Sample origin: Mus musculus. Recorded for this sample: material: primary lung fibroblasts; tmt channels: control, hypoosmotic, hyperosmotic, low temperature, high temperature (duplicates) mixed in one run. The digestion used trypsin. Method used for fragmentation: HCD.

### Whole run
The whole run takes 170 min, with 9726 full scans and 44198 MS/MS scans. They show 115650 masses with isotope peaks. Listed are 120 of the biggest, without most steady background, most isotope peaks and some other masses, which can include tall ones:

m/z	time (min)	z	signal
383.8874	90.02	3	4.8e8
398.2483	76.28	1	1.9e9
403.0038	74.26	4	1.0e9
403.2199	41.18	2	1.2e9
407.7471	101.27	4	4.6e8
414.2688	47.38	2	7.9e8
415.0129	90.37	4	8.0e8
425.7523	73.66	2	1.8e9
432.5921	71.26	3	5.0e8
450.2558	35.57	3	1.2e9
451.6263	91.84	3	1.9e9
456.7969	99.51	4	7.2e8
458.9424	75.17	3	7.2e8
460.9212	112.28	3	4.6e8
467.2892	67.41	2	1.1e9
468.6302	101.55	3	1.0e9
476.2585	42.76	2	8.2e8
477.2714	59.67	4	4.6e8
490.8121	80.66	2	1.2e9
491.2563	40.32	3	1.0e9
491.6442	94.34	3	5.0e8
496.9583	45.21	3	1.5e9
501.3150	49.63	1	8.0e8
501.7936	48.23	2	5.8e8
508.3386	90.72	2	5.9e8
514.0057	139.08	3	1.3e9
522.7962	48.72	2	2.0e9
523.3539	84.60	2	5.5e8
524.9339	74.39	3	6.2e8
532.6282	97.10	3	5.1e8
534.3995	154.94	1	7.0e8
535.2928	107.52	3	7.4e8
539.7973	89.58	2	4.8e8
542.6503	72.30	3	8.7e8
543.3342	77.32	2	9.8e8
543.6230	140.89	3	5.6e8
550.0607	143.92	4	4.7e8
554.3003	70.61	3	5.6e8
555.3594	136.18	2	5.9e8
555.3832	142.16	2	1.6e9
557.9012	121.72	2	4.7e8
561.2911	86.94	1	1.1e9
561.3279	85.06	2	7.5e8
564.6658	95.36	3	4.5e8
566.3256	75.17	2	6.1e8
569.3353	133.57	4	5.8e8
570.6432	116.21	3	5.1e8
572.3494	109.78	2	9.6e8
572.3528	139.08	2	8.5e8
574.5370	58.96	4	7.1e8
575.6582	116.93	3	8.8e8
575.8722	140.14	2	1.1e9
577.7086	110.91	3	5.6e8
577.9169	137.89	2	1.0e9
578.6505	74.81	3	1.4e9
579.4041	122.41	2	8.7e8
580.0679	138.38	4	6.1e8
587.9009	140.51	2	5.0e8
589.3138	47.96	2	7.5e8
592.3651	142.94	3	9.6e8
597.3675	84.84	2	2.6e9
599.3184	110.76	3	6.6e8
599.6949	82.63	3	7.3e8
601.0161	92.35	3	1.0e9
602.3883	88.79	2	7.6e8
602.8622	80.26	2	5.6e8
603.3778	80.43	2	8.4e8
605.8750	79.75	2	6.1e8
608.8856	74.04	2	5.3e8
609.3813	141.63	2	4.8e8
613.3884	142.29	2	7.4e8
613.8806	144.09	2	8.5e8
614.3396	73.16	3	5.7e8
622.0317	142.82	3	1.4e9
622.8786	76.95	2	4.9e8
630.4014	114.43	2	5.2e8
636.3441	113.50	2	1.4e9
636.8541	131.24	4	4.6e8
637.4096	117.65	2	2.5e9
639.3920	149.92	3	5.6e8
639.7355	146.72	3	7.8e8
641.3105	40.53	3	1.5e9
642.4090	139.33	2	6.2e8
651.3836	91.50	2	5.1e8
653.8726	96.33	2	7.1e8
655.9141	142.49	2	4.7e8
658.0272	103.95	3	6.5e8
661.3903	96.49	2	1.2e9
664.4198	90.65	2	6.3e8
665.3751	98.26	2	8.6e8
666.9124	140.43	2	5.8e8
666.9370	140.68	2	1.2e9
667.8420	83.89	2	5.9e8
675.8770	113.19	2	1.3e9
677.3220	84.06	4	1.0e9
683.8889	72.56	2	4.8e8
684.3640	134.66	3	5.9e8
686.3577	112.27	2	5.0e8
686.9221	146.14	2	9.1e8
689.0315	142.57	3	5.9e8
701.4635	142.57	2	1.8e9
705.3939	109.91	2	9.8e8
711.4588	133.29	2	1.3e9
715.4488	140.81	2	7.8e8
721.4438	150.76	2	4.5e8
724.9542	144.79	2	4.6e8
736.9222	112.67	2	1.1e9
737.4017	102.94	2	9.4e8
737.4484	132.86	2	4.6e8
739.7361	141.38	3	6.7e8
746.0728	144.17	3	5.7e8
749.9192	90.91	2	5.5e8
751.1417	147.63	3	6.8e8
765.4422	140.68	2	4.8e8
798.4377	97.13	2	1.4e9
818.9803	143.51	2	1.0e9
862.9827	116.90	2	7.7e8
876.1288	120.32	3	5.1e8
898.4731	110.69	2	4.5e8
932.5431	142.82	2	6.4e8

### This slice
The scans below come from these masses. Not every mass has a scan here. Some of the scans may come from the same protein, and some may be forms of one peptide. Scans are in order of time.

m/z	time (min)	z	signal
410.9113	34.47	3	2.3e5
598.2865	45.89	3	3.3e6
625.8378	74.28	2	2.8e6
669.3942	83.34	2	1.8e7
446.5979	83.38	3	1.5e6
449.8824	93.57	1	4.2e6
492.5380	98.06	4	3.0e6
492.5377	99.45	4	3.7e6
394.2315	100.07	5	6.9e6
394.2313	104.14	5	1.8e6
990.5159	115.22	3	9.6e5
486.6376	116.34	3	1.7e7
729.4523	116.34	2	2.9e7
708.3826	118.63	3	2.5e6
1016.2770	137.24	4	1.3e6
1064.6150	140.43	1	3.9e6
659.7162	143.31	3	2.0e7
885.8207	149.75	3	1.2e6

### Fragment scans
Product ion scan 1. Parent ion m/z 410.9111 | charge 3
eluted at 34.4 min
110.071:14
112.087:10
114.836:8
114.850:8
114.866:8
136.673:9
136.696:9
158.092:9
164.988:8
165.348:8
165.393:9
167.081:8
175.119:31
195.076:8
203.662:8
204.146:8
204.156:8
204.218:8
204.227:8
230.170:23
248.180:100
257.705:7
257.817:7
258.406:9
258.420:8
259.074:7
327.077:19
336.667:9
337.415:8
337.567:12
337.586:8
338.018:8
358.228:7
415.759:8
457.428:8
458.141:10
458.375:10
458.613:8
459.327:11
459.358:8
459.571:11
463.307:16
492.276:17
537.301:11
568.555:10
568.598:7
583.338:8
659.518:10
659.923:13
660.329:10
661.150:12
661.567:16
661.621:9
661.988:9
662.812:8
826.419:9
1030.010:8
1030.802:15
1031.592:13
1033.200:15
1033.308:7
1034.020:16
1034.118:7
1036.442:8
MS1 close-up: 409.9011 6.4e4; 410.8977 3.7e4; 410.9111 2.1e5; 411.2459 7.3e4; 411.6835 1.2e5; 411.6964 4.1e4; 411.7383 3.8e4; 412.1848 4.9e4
Ranking: no reliable match

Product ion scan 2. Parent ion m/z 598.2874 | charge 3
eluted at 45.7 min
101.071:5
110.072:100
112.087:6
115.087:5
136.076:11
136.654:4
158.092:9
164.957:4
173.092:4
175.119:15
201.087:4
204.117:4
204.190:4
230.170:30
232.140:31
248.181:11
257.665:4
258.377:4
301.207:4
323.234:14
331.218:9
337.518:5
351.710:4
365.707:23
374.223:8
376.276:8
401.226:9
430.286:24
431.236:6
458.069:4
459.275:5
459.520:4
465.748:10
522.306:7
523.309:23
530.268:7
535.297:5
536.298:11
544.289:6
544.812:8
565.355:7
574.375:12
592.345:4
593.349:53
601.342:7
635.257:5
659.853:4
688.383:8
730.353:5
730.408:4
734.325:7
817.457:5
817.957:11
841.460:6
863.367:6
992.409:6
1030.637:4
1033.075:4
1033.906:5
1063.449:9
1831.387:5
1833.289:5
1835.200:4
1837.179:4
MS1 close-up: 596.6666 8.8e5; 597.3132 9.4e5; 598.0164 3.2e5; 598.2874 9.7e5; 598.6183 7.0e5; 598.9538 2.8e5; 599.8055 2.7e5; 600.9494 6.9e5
Ranking: {"[TMT6plex]-TVYHAEEVQC[Carbamidomethyl]DGR": "confident"}
Protein: Cysteine and glycine-rich protein 2 (Csrp2, P97314)
Peaks accounted for:
101.071	immonium Q
110.072	immonium H
112.087	immonium R-NH3
136.076	immonium Y
158.092	y1-NH3
173.092	internal AE-CO
175.119	y1
201.087	internal AE
230.170	whole tag
232.140	y2
331.218	b1
365.707	b4(2+)
401.226	b5(2+)
430.286	b2
465.748	b6(2+)
530.268	b7(2+)
565.355	a3
593.349	b3
635.257	y5
730.408	b4
734.325	y6
863.367	y7
992.409	y8
1063.449	y9

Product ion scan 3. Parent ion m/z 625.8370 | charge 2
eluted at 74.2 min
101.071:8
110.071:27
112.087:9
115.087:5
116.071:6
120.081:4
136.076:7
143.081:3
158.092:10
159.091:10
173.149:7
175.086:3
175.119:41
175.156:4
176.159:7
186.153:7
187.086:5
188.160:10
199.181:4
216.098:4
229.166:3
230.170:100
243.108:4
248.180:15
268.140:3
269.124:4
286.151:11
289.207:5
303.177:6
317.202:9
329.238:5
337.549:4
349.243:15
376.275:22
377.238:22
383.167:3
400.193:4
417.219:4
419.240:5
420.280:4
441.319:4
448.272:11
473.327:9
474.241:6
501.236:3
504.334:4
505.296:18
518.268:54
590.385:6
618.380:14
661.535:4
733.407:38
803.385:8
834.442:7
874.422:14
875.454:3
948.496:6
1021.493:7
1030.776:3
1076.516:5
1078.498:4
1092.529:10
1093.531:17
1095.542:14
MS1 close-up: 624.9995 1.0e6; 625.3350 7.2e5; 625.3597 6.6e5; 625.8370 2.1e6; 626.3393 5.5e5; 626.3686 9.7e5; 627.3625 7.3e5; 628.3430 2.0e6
Ranking: {"[TMT6plex]-FAGLDTNQR": "confident"}
Protein: Pre-mRNA cleavage complex 2 protein Pcf11 (Pcf11, G3X9Z4)
Peaks accounted for:
101.071	immonium Q
112.087	immonium R-NH3
120.081	immonium F
158.092	y1-NH3
175.119	y1
216.098	internal TN
230.170	whole tag
243.108	internal NQ
286.151	y2-NH3
303.177	y2
349.243	a1
377.238	b1
400.193	y3-NH3
417.219	y3
420.280	a2
448.272	b2
501.236	y4-NH3
505.296	b3
518.268	y4
590.385	a4
618.380	b4
733.407	b5
948.496	b7

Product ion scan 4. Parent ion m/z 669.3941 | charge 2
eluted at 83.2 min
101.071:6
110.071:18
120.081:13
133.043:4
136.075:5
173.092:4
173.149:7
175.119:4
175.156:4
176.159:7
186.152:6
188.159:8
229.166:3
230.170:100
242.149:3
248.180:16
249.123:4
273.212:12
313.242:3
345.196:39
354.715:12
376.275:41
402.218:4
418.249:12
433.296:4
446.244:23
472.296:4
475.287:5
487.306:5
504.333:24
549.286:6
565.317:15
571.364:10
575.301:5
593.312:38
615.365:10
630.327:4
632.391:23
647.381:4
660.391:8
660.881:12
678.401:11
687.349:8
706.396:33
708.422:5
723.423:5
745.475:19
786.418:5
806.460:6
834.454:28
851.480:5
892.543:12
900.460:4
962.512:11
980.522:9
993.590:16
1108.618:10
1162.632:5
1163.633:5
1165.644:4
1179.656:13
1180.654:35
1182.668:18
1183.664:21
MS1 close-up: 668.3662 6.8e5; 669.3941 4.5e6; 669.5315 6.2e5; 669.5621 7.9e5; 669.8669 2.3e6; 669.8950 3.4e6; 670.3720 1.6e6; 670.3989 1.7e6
Ranking: {"[TMT6plex]-DTFLQQK[TMT6plex]": "confident"}
Protein: WASH complex subunit 4 (Washc4, Q3UMB9)
Peaks accounted for:
101.071	immonium Q
120.081	immonium F
230.170	whole tag
242.149	internal LQ
249.123	internal TF
345.196	b1
376.275	y1
418.249	a2
446.244	b2
487.306	y2-NH3
504.333	y2
565.317	a3
575.301	b3-H2O
593.312	b3
615.365	y3-NH3
632.391	y3
660.391	precursor-H2O(2+)
660.881	precursor-NH3(2+)
678.401	a4
706.396	b4
745.475	y4
806.460	a5
834.454	b5
892.543	y5
962.512	b6
993.590	y6

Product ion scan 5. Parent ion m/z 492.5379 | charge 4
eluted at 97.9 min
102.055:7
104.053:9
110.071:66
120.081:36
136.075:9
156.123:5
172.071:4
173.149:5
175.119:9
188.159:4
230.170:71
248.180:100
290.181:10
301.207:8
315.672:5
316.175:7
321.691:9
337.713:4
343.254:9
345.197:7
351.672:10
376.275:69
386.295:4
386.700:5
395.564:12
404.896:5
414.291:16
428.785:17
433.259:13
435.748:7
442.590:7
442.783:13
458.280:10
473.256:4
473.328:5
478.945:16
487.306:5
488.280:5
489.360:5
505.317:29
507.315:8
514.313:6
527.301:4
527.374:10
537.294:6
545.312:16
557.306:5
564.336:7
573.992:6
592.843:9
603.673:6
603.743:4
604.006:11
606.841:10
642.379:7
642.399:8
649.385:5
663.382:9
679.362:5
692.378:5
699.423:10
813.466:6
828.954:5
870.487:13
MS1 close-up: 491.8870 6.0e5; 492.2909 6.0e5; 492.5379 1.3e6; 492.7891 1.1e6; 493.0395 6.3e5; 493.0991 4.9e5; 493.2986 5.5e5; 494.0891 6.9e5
Ranking: {"[TMT6plex]-VTDPQLEVTLHEK[TMT6plex]": "fairly confident"}
Protein: Platelet-derived growth factor receptor beta (Pdgfrb, P05622)
Peaks accounted for:
102.055	immonium E
110.071	immonium H
230.170	whole tag
321.691	y3(2+)
376.275	y1
442.590	y9(3+)
487.306	y2-H2O
488.280	precursor-NH3(4+)
505.317	y2
527.301	b3-H2O
545.312	b3
642.379	y3
663.382	y9(2+)

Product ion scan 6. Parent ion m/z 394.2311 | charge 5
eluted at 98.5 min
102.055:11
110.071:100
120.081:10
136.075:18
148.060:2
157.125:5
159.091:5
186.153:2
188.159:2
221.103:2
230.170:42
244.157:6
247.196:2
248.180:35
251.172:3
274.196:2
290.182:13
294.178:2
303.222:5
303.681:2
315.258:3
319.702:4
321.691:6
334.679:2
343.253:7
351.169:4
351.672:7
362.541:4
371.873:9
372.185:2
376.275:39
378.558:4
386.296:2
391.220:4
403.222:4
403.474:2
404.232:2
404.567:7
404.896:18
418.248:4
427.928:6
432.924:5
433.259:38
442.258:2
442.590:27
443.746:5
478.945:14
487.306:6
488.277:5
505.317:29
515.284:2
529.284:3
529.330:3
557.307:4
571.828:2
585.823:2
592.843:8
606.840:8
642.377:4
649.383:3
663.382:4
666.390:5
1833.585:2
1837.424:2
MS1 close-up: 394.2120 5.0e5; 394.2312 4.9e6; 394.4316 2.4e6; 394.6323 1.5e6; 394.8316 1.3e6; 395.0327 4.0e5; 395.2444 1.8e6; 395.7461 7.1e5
Same neutral mass as scan 5, at another charge. Recurring here: that scan's y1, y2, y3(2+), y9(2+) and y9(3+).
Ranking: {"[TMT6plex]-VTDPQLEVTLHEK[TMT6plex]": "fairly confident"}
Protein: Platelet-derived growth factor receptor beta (Pdgfrb, P05622)
Peaks accounted for:
102.055	immonium E
110.071	immonium H
230.170	whole tag
244.157	y2-H2O(2+)
321.691	y3(2+)
376.275	y1
442.590	y9(3+)
487.306	y2-H2O
505.317	y2
663.382	y9(2+)

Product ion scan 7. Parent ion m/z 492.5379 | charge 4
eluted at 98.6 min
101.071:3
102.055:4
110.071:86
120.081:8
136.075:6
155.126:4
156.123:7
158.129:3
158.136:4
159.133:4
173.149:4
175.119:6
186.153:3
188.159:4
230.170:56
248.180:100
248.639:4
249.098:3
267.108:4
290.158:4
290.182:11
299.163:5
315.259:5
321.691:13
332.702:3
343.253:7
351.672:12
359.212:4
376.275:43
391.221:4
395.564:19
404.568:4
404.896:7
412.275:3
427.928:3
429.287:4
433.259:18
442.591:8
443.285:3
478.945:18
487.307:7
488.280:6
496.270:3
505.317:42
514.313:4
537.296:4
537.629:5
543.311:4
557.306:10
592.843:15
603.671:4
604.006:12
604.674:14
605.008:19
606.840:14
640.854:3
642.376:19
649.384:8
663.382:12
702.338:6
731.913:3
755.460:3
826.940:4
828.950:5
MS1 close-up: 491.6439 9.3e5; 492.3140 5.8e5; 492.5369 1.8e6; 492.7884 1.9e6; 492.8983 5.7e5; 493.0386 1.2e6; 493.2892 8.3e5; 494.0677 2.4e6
Same precursor as scan 5. Recurring here: scan 5's y1, y2, y3(2+), y9(2+) and y9(3+).
Ranking: {"[TMT6plex]-VTDPQLEVTLHEK[TMT6plex]": "fairly confident"}
Protein: Platelet-derived growth factor receptor beta (Pdgfrb, P05622)
Peaks accounted for:
101.071	immonium Q
102.055	immonium E
110.071	immonium H
230.170	whole tag
321.691	y3(2+)
376.275	y1
412.275	b2-H2O
442.591	y9(3+)
487.307	y2-H2O
488.280	precursor-NH3(4+)
505.317	y2
663.382	y9(2+)
731.913	b11(2+)
755.460	y4

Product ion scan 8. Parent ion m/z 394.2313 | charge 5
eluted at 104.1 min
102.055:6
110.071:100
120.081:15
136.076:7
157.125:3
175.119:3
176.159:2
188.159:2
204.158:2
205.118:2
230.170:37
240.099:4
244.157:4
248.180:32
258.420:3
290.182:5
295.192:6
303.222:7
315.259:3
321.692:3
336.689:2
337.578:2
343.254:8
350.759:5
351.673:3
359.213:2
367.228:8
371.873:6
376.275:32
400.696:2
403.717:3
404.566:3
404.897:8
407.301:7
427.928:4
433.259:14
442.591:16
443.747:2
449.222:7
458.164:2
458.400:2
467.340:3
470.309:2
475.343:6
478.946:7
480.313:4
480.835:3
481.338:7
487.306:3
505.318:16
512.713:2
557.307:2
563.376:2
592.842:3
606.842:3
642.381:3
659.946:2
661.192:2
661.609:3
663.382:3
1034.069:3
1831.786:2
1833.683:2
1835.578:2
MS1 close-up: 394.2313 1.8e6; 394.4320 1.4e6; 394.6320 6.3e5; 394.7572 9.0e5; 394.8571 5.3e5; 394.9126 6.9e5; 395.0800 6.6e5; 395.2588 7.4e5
The same precursor as scan 6, but 6 min later. Recurring here: scan 6's y1, y2, y3(2+), y9(2+) and y9(3+).
Ranking: {"[TMT6plex]-VTDPQLEVTLHEK[TMT6plex]": "tentative"}
Protein: Platelet-derived growth factor receptor beta (Pdgfrb, P05622), if the peptide is right
Peaks accounted for:
102.055	immonium E
110.071	immonium H
230.170	whole tag
244.157	y2-H2O(2+)
321.692	y3(2+)
376.275	y1
442.591	y9(3+)
487.306	y2-H2O
505.318	y2
642.381	y3
663.382	y9(2+)

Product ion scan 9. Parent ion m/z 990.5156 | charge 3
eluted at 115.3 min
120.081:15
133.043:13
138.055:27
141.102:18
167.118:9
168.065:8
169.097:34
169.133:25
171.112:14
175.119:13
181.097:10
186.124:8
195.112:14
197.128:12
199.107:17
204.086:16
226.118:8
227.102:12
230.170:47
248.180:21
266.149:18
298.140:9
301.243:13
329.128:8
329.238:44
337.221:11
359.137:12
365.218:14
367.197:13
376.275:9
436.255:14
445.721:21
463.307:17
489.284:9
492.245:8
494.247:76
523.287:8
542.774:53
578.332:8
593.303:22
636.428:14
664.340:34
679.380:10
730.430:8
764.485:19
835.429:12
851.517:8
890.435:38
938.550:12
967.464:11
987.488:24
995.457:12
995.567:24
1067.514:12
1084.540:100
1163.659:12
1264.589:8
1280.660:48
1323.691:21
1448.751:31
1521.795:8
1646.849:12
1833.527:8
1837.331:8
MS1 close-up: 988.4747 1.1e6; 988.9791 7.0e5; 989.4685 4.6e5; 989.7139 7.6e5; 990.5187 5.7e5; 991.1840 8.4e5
Ranking: {"[TMT6plex]-VPPLQSSGPAC[Carbamidomethyl]PTPAPVPPPEAPSSFR": "confident"}
Protein: Proline-, glutamic acid- and leucine-rich protein 1 (Pelp1, Q9DBD5)
Peaks accounted for:
120.081	immonium F
133.043	immonium C(cam)
141.102	internal PA-CO
167.118	internal PP-CO
169.097	internal PA
169.133	internal PV-CO
171.112	internal PT-CO
175.119	y1
181.097	internal PT-H2O
195.112	internal PP
197.128	internal PV
199.107	internal PT
226.118	internal GPA
227.102	internal PE
230.170	whole tag
266.149	internal PAP
298.140	internal PEA
301.243	a1
329.128	internal PAC[Carbamidomethyl]
329.238	b1
359.137	internal C[Carbamidomethyl]PT
365.218	internal PAPV
367.197	internal PTPA
436.255	internal PPLQ
445.721	y8(2+)
492.245	internal PPPEA
494.247	y9(2+)
523.287	internal PPLQS
542.774	y10(2+)
593.303	y5
636.428	b4
664.340	y6
764.485	b5
851.517	b6
890.435	y8
938.550	b7
987.488	y9
995.567	b8
1067.514	y10-NH3
1084.540	y10
1163.659	b10
1280.660	y12
1323.691	b11
1448.751	y14
1521.795	b13
1646.849	y16

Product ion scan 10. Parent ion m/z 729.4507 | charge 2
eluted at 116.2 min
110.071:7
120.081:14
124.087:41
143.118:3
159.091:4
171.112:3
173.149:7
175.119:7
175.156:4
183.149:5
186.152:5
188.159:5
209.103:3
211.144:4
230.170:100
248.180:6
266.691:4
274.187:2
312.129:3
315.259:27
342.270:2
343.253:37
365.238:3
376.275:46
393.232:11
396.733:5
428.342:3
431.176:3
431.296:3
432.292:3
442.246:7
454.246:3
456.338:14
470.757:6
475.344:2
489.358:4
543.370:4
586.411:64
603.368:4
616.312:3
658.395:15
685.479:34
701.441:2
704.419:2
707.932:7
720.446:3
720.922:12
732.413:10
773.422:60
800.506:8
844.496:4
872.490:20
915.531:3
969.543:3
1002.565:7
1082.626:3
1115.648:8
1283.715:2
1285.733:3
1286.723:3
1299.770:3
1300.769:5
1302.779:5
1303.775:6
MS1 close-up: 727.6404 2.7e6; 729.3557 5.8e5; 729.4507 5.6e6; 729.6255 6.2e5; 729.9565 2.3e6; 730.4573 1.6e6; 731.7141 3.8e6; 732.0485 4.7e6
Ranking: {"[TMT6plex]-ILSDDVPIK[TMT6plex]": "confident"}
Protein: UV excision repair protein RAD23 homolog A (Rad23a, P54726)
Peaks accounted for:
183.149	internal PI-CO
211.144	internal PI
230.170	whole tag
315.259	a1
343.253	b1
376.275	y1
428.342	a2
431.176	internal LSDD
456.338	b2
489.358	y2
543.370	b3
586.411	y3
658.395	b4
685.479	y4
720.446	precursor-H2O(2+)
773.422	b5
800.506	y5
844.496	a6
872.490	b6
915.531	y6
969.543	b7
1002.565	y7
1082.626	b8
1115.648	y8

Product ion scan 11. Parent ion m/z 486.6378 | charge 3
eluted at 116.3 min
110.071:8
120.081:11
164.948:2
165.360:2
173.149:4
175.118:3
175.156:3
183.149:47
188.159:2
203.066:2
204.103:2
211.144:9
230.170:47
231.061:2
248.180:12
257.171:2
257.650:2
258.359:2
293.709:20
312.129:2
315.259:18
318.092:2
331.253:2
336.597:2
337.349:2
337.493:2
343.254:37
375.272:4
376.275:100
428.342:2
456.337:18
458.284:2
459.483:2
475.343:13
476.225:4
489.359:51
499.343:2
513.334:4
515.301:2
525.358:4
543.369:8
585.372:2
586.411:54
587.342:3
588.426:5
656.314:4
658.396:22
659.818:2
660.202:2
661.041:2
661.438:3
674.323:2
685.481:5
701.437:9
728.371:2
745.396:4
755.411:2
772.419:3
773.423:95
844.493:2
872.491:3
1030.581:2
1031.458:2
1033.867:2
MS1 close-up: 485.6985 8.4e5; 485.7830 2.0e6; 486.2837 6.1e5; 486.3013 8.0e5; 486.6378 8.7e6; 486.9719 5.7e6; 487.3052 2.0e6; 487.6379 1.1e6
Same neutral mass as scan 10, at another charge and at about the same time. Recurring here: that scan's b3, b4, b5, b6, y1, y2, y3 and y4.
Ranking: {"[TMT6plex]-ILSDDVPIK[TMT6plex]": "confident"}
Protein: UV excision repair protein RAD23 homolog A (Rad23a, P54726)
Peaks accounted for:
183.149	internal PI-CO
203.066	internal SD
211.144	internal PI
230.170	whole tag
231.061	internal DD
293.709	y3(2+)
315.259	a1
318.092	internal SDD
343.254	b1
376.275	y1
428.342	a2
456.337	b2
489.359	y2
525.358	b3-H2O
543.369	b3
586.411	y3
658.396	b4
685.481	y4
755.411	b5-H2O
773.423	b5
844.493	a6
872.491	b6

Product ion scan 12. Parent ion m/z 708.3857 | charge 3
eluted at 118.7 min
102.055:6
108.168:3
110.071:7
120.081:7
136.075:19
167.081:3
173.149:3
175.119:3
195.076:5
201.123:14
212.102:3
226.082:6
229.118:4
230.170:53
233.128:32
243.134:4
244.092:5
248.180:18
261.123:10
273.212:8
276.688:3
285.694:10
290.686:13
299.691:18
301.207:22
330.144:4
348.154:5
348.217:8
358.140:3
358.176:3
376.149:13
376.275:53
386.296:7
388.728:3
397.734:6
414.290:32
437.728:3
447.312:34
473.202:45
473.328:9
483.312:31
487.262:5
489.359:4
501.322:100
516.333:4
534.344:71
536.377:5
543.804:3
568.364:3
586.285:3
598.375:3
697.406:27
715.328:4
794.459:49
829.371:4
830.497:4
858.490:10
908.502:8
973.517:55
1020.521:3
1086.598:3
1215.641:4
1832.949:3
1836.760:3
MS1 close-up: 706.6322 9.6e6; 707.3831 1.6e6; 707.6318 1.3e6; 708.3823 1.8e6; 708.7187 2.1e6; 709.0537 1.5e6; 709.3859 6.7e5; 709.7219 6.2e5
Ranking: {"[TMT6plex]-ALSPPYDIENPYSAK[TMT6plex]": "confident"}
Protein: Netrin-4 (Ntn4, Q9JI33)
Peaks accounted for:
102.055	immonium E
136.075	immonium Y
201.123	internal LS
212.102	internal NP
226.082	internal EN-H2O
229.118	internal DI
230.170	whole tag
233.128	internal PY-CO
243.134	internal IE
244.092	internal EN
261.123	internal PY
273.212	a1
301.207	b1
330.144	internal PYS-H2O
348.154	internal PYS
358.176	internal PPY
376.149	internal PYD
376.275	y1
386.296	a2
388.728	y5-H2O(2+)
397.734	y5(2+)
414.290	b2
447.312	y2
473.202	internal PPYD
473.328	a3
483.312	b3-H2O
501.322	b3
516.333	y3-H2O
534.344	y3
586.285	internal PPYDI
598.375	b4
697.406	y4
715.328	internal PPYDIE
794.459	y5
830.497	a6
858.490	b6
908.502	y6
973.517	b7
1020.521	y7-NH3
1086.598	b8
1215.641	b9

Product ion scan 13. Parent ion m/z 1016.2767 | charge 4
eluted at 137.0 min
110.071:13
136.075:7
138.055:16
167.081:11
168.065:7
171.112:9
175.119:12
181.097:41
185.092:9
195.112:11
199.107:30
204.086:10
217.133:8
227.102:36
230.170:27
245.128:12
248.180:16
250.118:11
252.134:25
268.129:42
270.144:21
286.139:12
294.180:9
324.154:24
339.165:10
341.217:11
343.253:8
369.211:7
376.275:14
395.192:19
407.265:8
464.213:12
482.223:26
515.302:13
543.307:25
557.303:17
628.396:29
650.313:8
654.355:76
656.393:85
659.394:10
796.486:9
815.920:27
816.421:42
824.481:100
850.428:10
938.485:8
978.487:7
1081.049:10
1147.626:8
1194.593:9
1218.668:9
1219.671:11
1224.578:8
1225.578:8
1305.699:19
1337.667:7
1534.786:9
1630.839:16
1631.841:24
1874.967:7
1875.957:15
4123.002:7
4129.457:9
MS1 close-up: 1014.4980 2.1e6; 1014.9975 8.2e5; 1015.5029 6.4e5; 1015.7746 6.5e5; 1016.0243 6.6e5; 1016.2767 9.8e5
Ranking: {"[TMT6plex]-AGQGIPAPPEASPTAVPEPSTPFPPVLASGMSHPPPTSR with an M+3 precursor": "fairly confident"}
Protein: UV excision repair protein RAD23 homolog A (Rad23a, P54726)
Peaks accounted for:
110.071	immonium H
175.119	y1
230.170	whole tag
252.134	internal PTA-H2O
268.129	internal SPT-H2O
270.144	internal PTA
286.139	internal SPT
294.180	internal PPV
324.154	internal PPE
369.211	internal PTAV
395.192	internal APPE
407.265	internal PPVL
482.223	internal PPEAS
543.307	b4
557.303	y5
628.396	a5
654.355	y6
656.393	b5
796.486	a7
815.920	y16(2+)
816.421	y16(2+) iso1
824.481	b7
1147.626	b10
1218.668	b11
1219.671	b11 iso1
1224.578	y12
1225.578	y12 iso1
1305.699	b12
1337.667	y13
1630.839	y16
1631.841	y16 iso1
1874.967	y18
1875.957	y18 iso1

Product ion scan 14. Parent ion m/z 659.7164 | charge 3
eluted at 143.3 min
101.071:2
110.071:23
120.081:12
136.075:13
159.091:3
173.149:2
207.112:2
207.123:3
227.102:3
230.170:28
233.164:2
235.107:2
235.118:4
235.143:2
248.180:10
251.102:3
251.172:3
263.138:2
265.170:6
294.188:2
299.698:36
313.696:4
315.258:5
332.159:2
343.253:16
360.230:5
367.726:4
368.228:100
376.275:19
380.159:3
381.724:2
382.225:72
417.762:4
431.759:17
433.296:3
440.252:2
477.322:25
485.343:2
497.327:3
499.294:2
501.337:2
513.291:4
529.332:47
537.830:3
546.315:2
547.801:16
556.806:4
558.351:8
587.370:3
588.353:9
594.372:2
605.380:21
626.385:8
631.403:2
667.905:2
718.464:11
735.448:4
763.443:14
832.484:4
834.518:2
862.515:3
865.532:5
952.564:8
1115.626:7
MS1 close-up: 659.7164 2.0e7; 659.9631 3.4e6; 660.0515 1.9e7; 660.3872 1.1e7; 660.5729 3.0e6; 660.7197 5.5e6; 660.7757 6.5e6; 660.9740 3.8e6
Ranking: {"[TMT6plex]-IWPHVYSFLQTK[TMT6plex]": "confident"}
Protein: GTP:AMP phosphotransferase AK3, mitochondrial (Ak3, Q9WTP7)
Peaks accounted for:
101.071	immonium Q
110.071	immonium H
120.081	immonium F
136.075	immonium Y
159.091	immonium W
207.112	internal SF-CO
207.123	internal PH-CO
230.170	whole tag
235.107	internal SF
235.118	internal PH
235.143	internal VY-CO
251.102	internal YS
263.138	internal VY
294.188	y3-H2O(2+)
315.258	a1
343.253	b1
376.275	y1
382.225	b4(2+)
431.759	b5(2+)
477.322	y2
501.337	a2
513.291	b6(2+)
529.332	b2
547.801	b7-H2O(2+)
556.806	b7(2+)
587.370	y3-H2O
588.353	y3-NH3
605.380	y3
626.385	b3
718.464	y4
735.448	a4
763.443	b4
834.518	a5
862.515	b5
865.532	y5
952.564	y6
1115.626	y7

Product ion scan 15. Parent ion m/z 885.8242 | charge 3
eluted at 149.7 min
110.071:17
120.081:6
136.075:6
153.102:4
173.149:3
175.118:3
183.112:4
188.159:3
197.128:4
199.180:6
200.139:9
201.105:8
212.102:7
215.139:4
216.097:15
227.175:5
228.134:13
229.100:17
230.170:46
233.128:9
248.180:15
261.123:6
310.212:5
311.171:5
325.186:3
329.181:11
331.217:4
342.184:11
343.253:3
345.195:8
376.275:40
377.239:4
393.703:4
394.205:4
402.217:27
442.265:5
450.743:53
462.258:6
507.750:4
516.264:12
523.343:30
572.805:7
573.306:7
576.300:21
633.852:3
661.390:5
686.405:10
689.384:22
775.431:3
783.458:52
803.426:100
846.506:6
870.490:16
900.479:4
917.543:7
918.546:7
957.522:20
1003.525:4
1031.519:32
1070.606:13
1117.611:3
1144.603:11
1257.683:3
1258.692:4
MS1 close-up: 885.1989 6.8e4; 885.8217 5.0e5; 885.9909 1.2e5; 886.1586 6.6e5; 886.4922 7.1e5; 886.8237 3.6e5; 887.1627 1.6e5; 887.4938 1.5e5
Ranking: {"[TMT6plex]-TMNLNPMILTNILSSPYFK[TMT6plex]": "confident"}
Protein: Pre-mRNA-splicing factor 38B (Prpf38b, Q80SY5)
Peaks accounted for:
120.081	immonium F
136.075	immonium Y
197.128	internal LT-H2O
199.180	internal IL-CO
200.139	internal NL-CO
201.105	internal PM-CO
212.102	internal NP
215.139	internal LT
216.097	internal TN
227.175	internal IL
228.134	internal NL
229.100	internal PM
230.170	whole tag
233.128	internal PY-CO
261.123	internal PY
311.171	internal LTN-H2O
325.186	internal LNP
329.181	internal LTN
331.217	b1
342.184	internal PMI
376.275	y1
442.265	internal ILTN
462.258	b2
523.343	y2
576.300	b3
661.390	a4
686.405	y3
689.384	b4
775.431	a5
783.458	y4
803.426	b5
870.490	y5
900.479	b6
957.522	y6
1003.525	a7
1031.519	b7
1070.606	y7
1144.603	b8
1257.683	b9
1258.692	b9 iso1

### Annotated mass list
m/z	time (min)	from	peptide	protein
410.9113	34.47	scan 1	not assigned	-
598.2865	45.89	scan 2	[TMT6plex]-TVYHAEEVQC[Carbamidomethyl]DGR	Csrp2
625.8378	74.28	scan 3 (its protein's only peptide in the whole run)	[TMT6plex]-FAGLDTNQR	Pcf11 (rests on one peptide)
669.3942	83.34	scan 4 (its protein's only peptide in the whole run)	[TMT6plex]-DTFLQQK[TMT6plex]	Washc4 (rests on one peptide)
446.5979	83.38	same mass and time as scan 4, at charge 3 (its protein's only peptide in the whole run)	[TMT6plex]-DTFLQQK[TMT6plex]	Washc4 (rests on one peptide)
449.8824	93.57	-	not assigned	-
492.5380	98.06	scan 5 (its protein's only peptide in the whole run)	[TMT6plex]-VTDPQLEVTLHEK[TMT6plex]	Pdgfrb (rests on one peptide)
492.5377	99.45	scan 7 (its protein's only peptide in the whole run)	[TMT6plex]-VTDPQLEVTLHEK[TMT6plex]	Pdgfrb (rests on one peptide)
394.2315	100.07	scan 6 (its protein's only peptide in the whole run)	[TMT6plex]-VTDPQLEVTLHEK[TMT6plex]	Pdgfrb (rests on one peptide)
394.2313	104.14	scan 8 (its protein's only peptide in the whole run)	[TMT6plex]-VTDPQLEVTLHEK[TMT6plex] (uncertain)	Pdgfrb, if the peptide is right (rests on one peptide)
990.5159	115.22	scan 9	[TMT6plex]-VPPLQSSGPAC[Carbamidomethyl]PTPAPVPPPEAPSSFR	Pelp1
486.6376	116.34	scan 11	[TMT6plex]-ILSDDVPIK[TMT6plex]	Rad23a
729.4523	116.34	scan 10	[TMT6plex]-ILSDDVPIK[TMT6plex]	Rad23a
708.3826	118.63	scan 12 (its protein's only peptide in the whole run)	[TMT6plex]-ALSPPYDIENPYSAK[TMT6plex]	Ntn4 (rests on one peptide)
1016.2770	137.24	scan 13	[TMT6plex]-AGQGIPAPPEASPTAVPEPSTPFPPVLASGMSHPPPTSR with an M+3 precursor	Rad23a
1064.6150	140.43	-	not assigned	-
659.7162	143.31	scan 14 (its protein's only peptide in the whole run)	[TMT6plex]-IWPHVYSFLQTK[TMT6plex]	Ak3 (rests on one peptide)
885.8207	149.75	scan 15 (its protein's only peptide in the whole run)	[TMT6plex]-TMNLNPMILTNILSSPYFK[TMT6plex]	Prpf38b (rests on one peptide)

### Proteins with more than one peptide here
- Scans 10, 11 and 13: 2 peptides of UV excision repair protein RAD23 homolog A (Rad23a, P54726). These scans cover residues 54-62 and 81-119 of its 363 residues.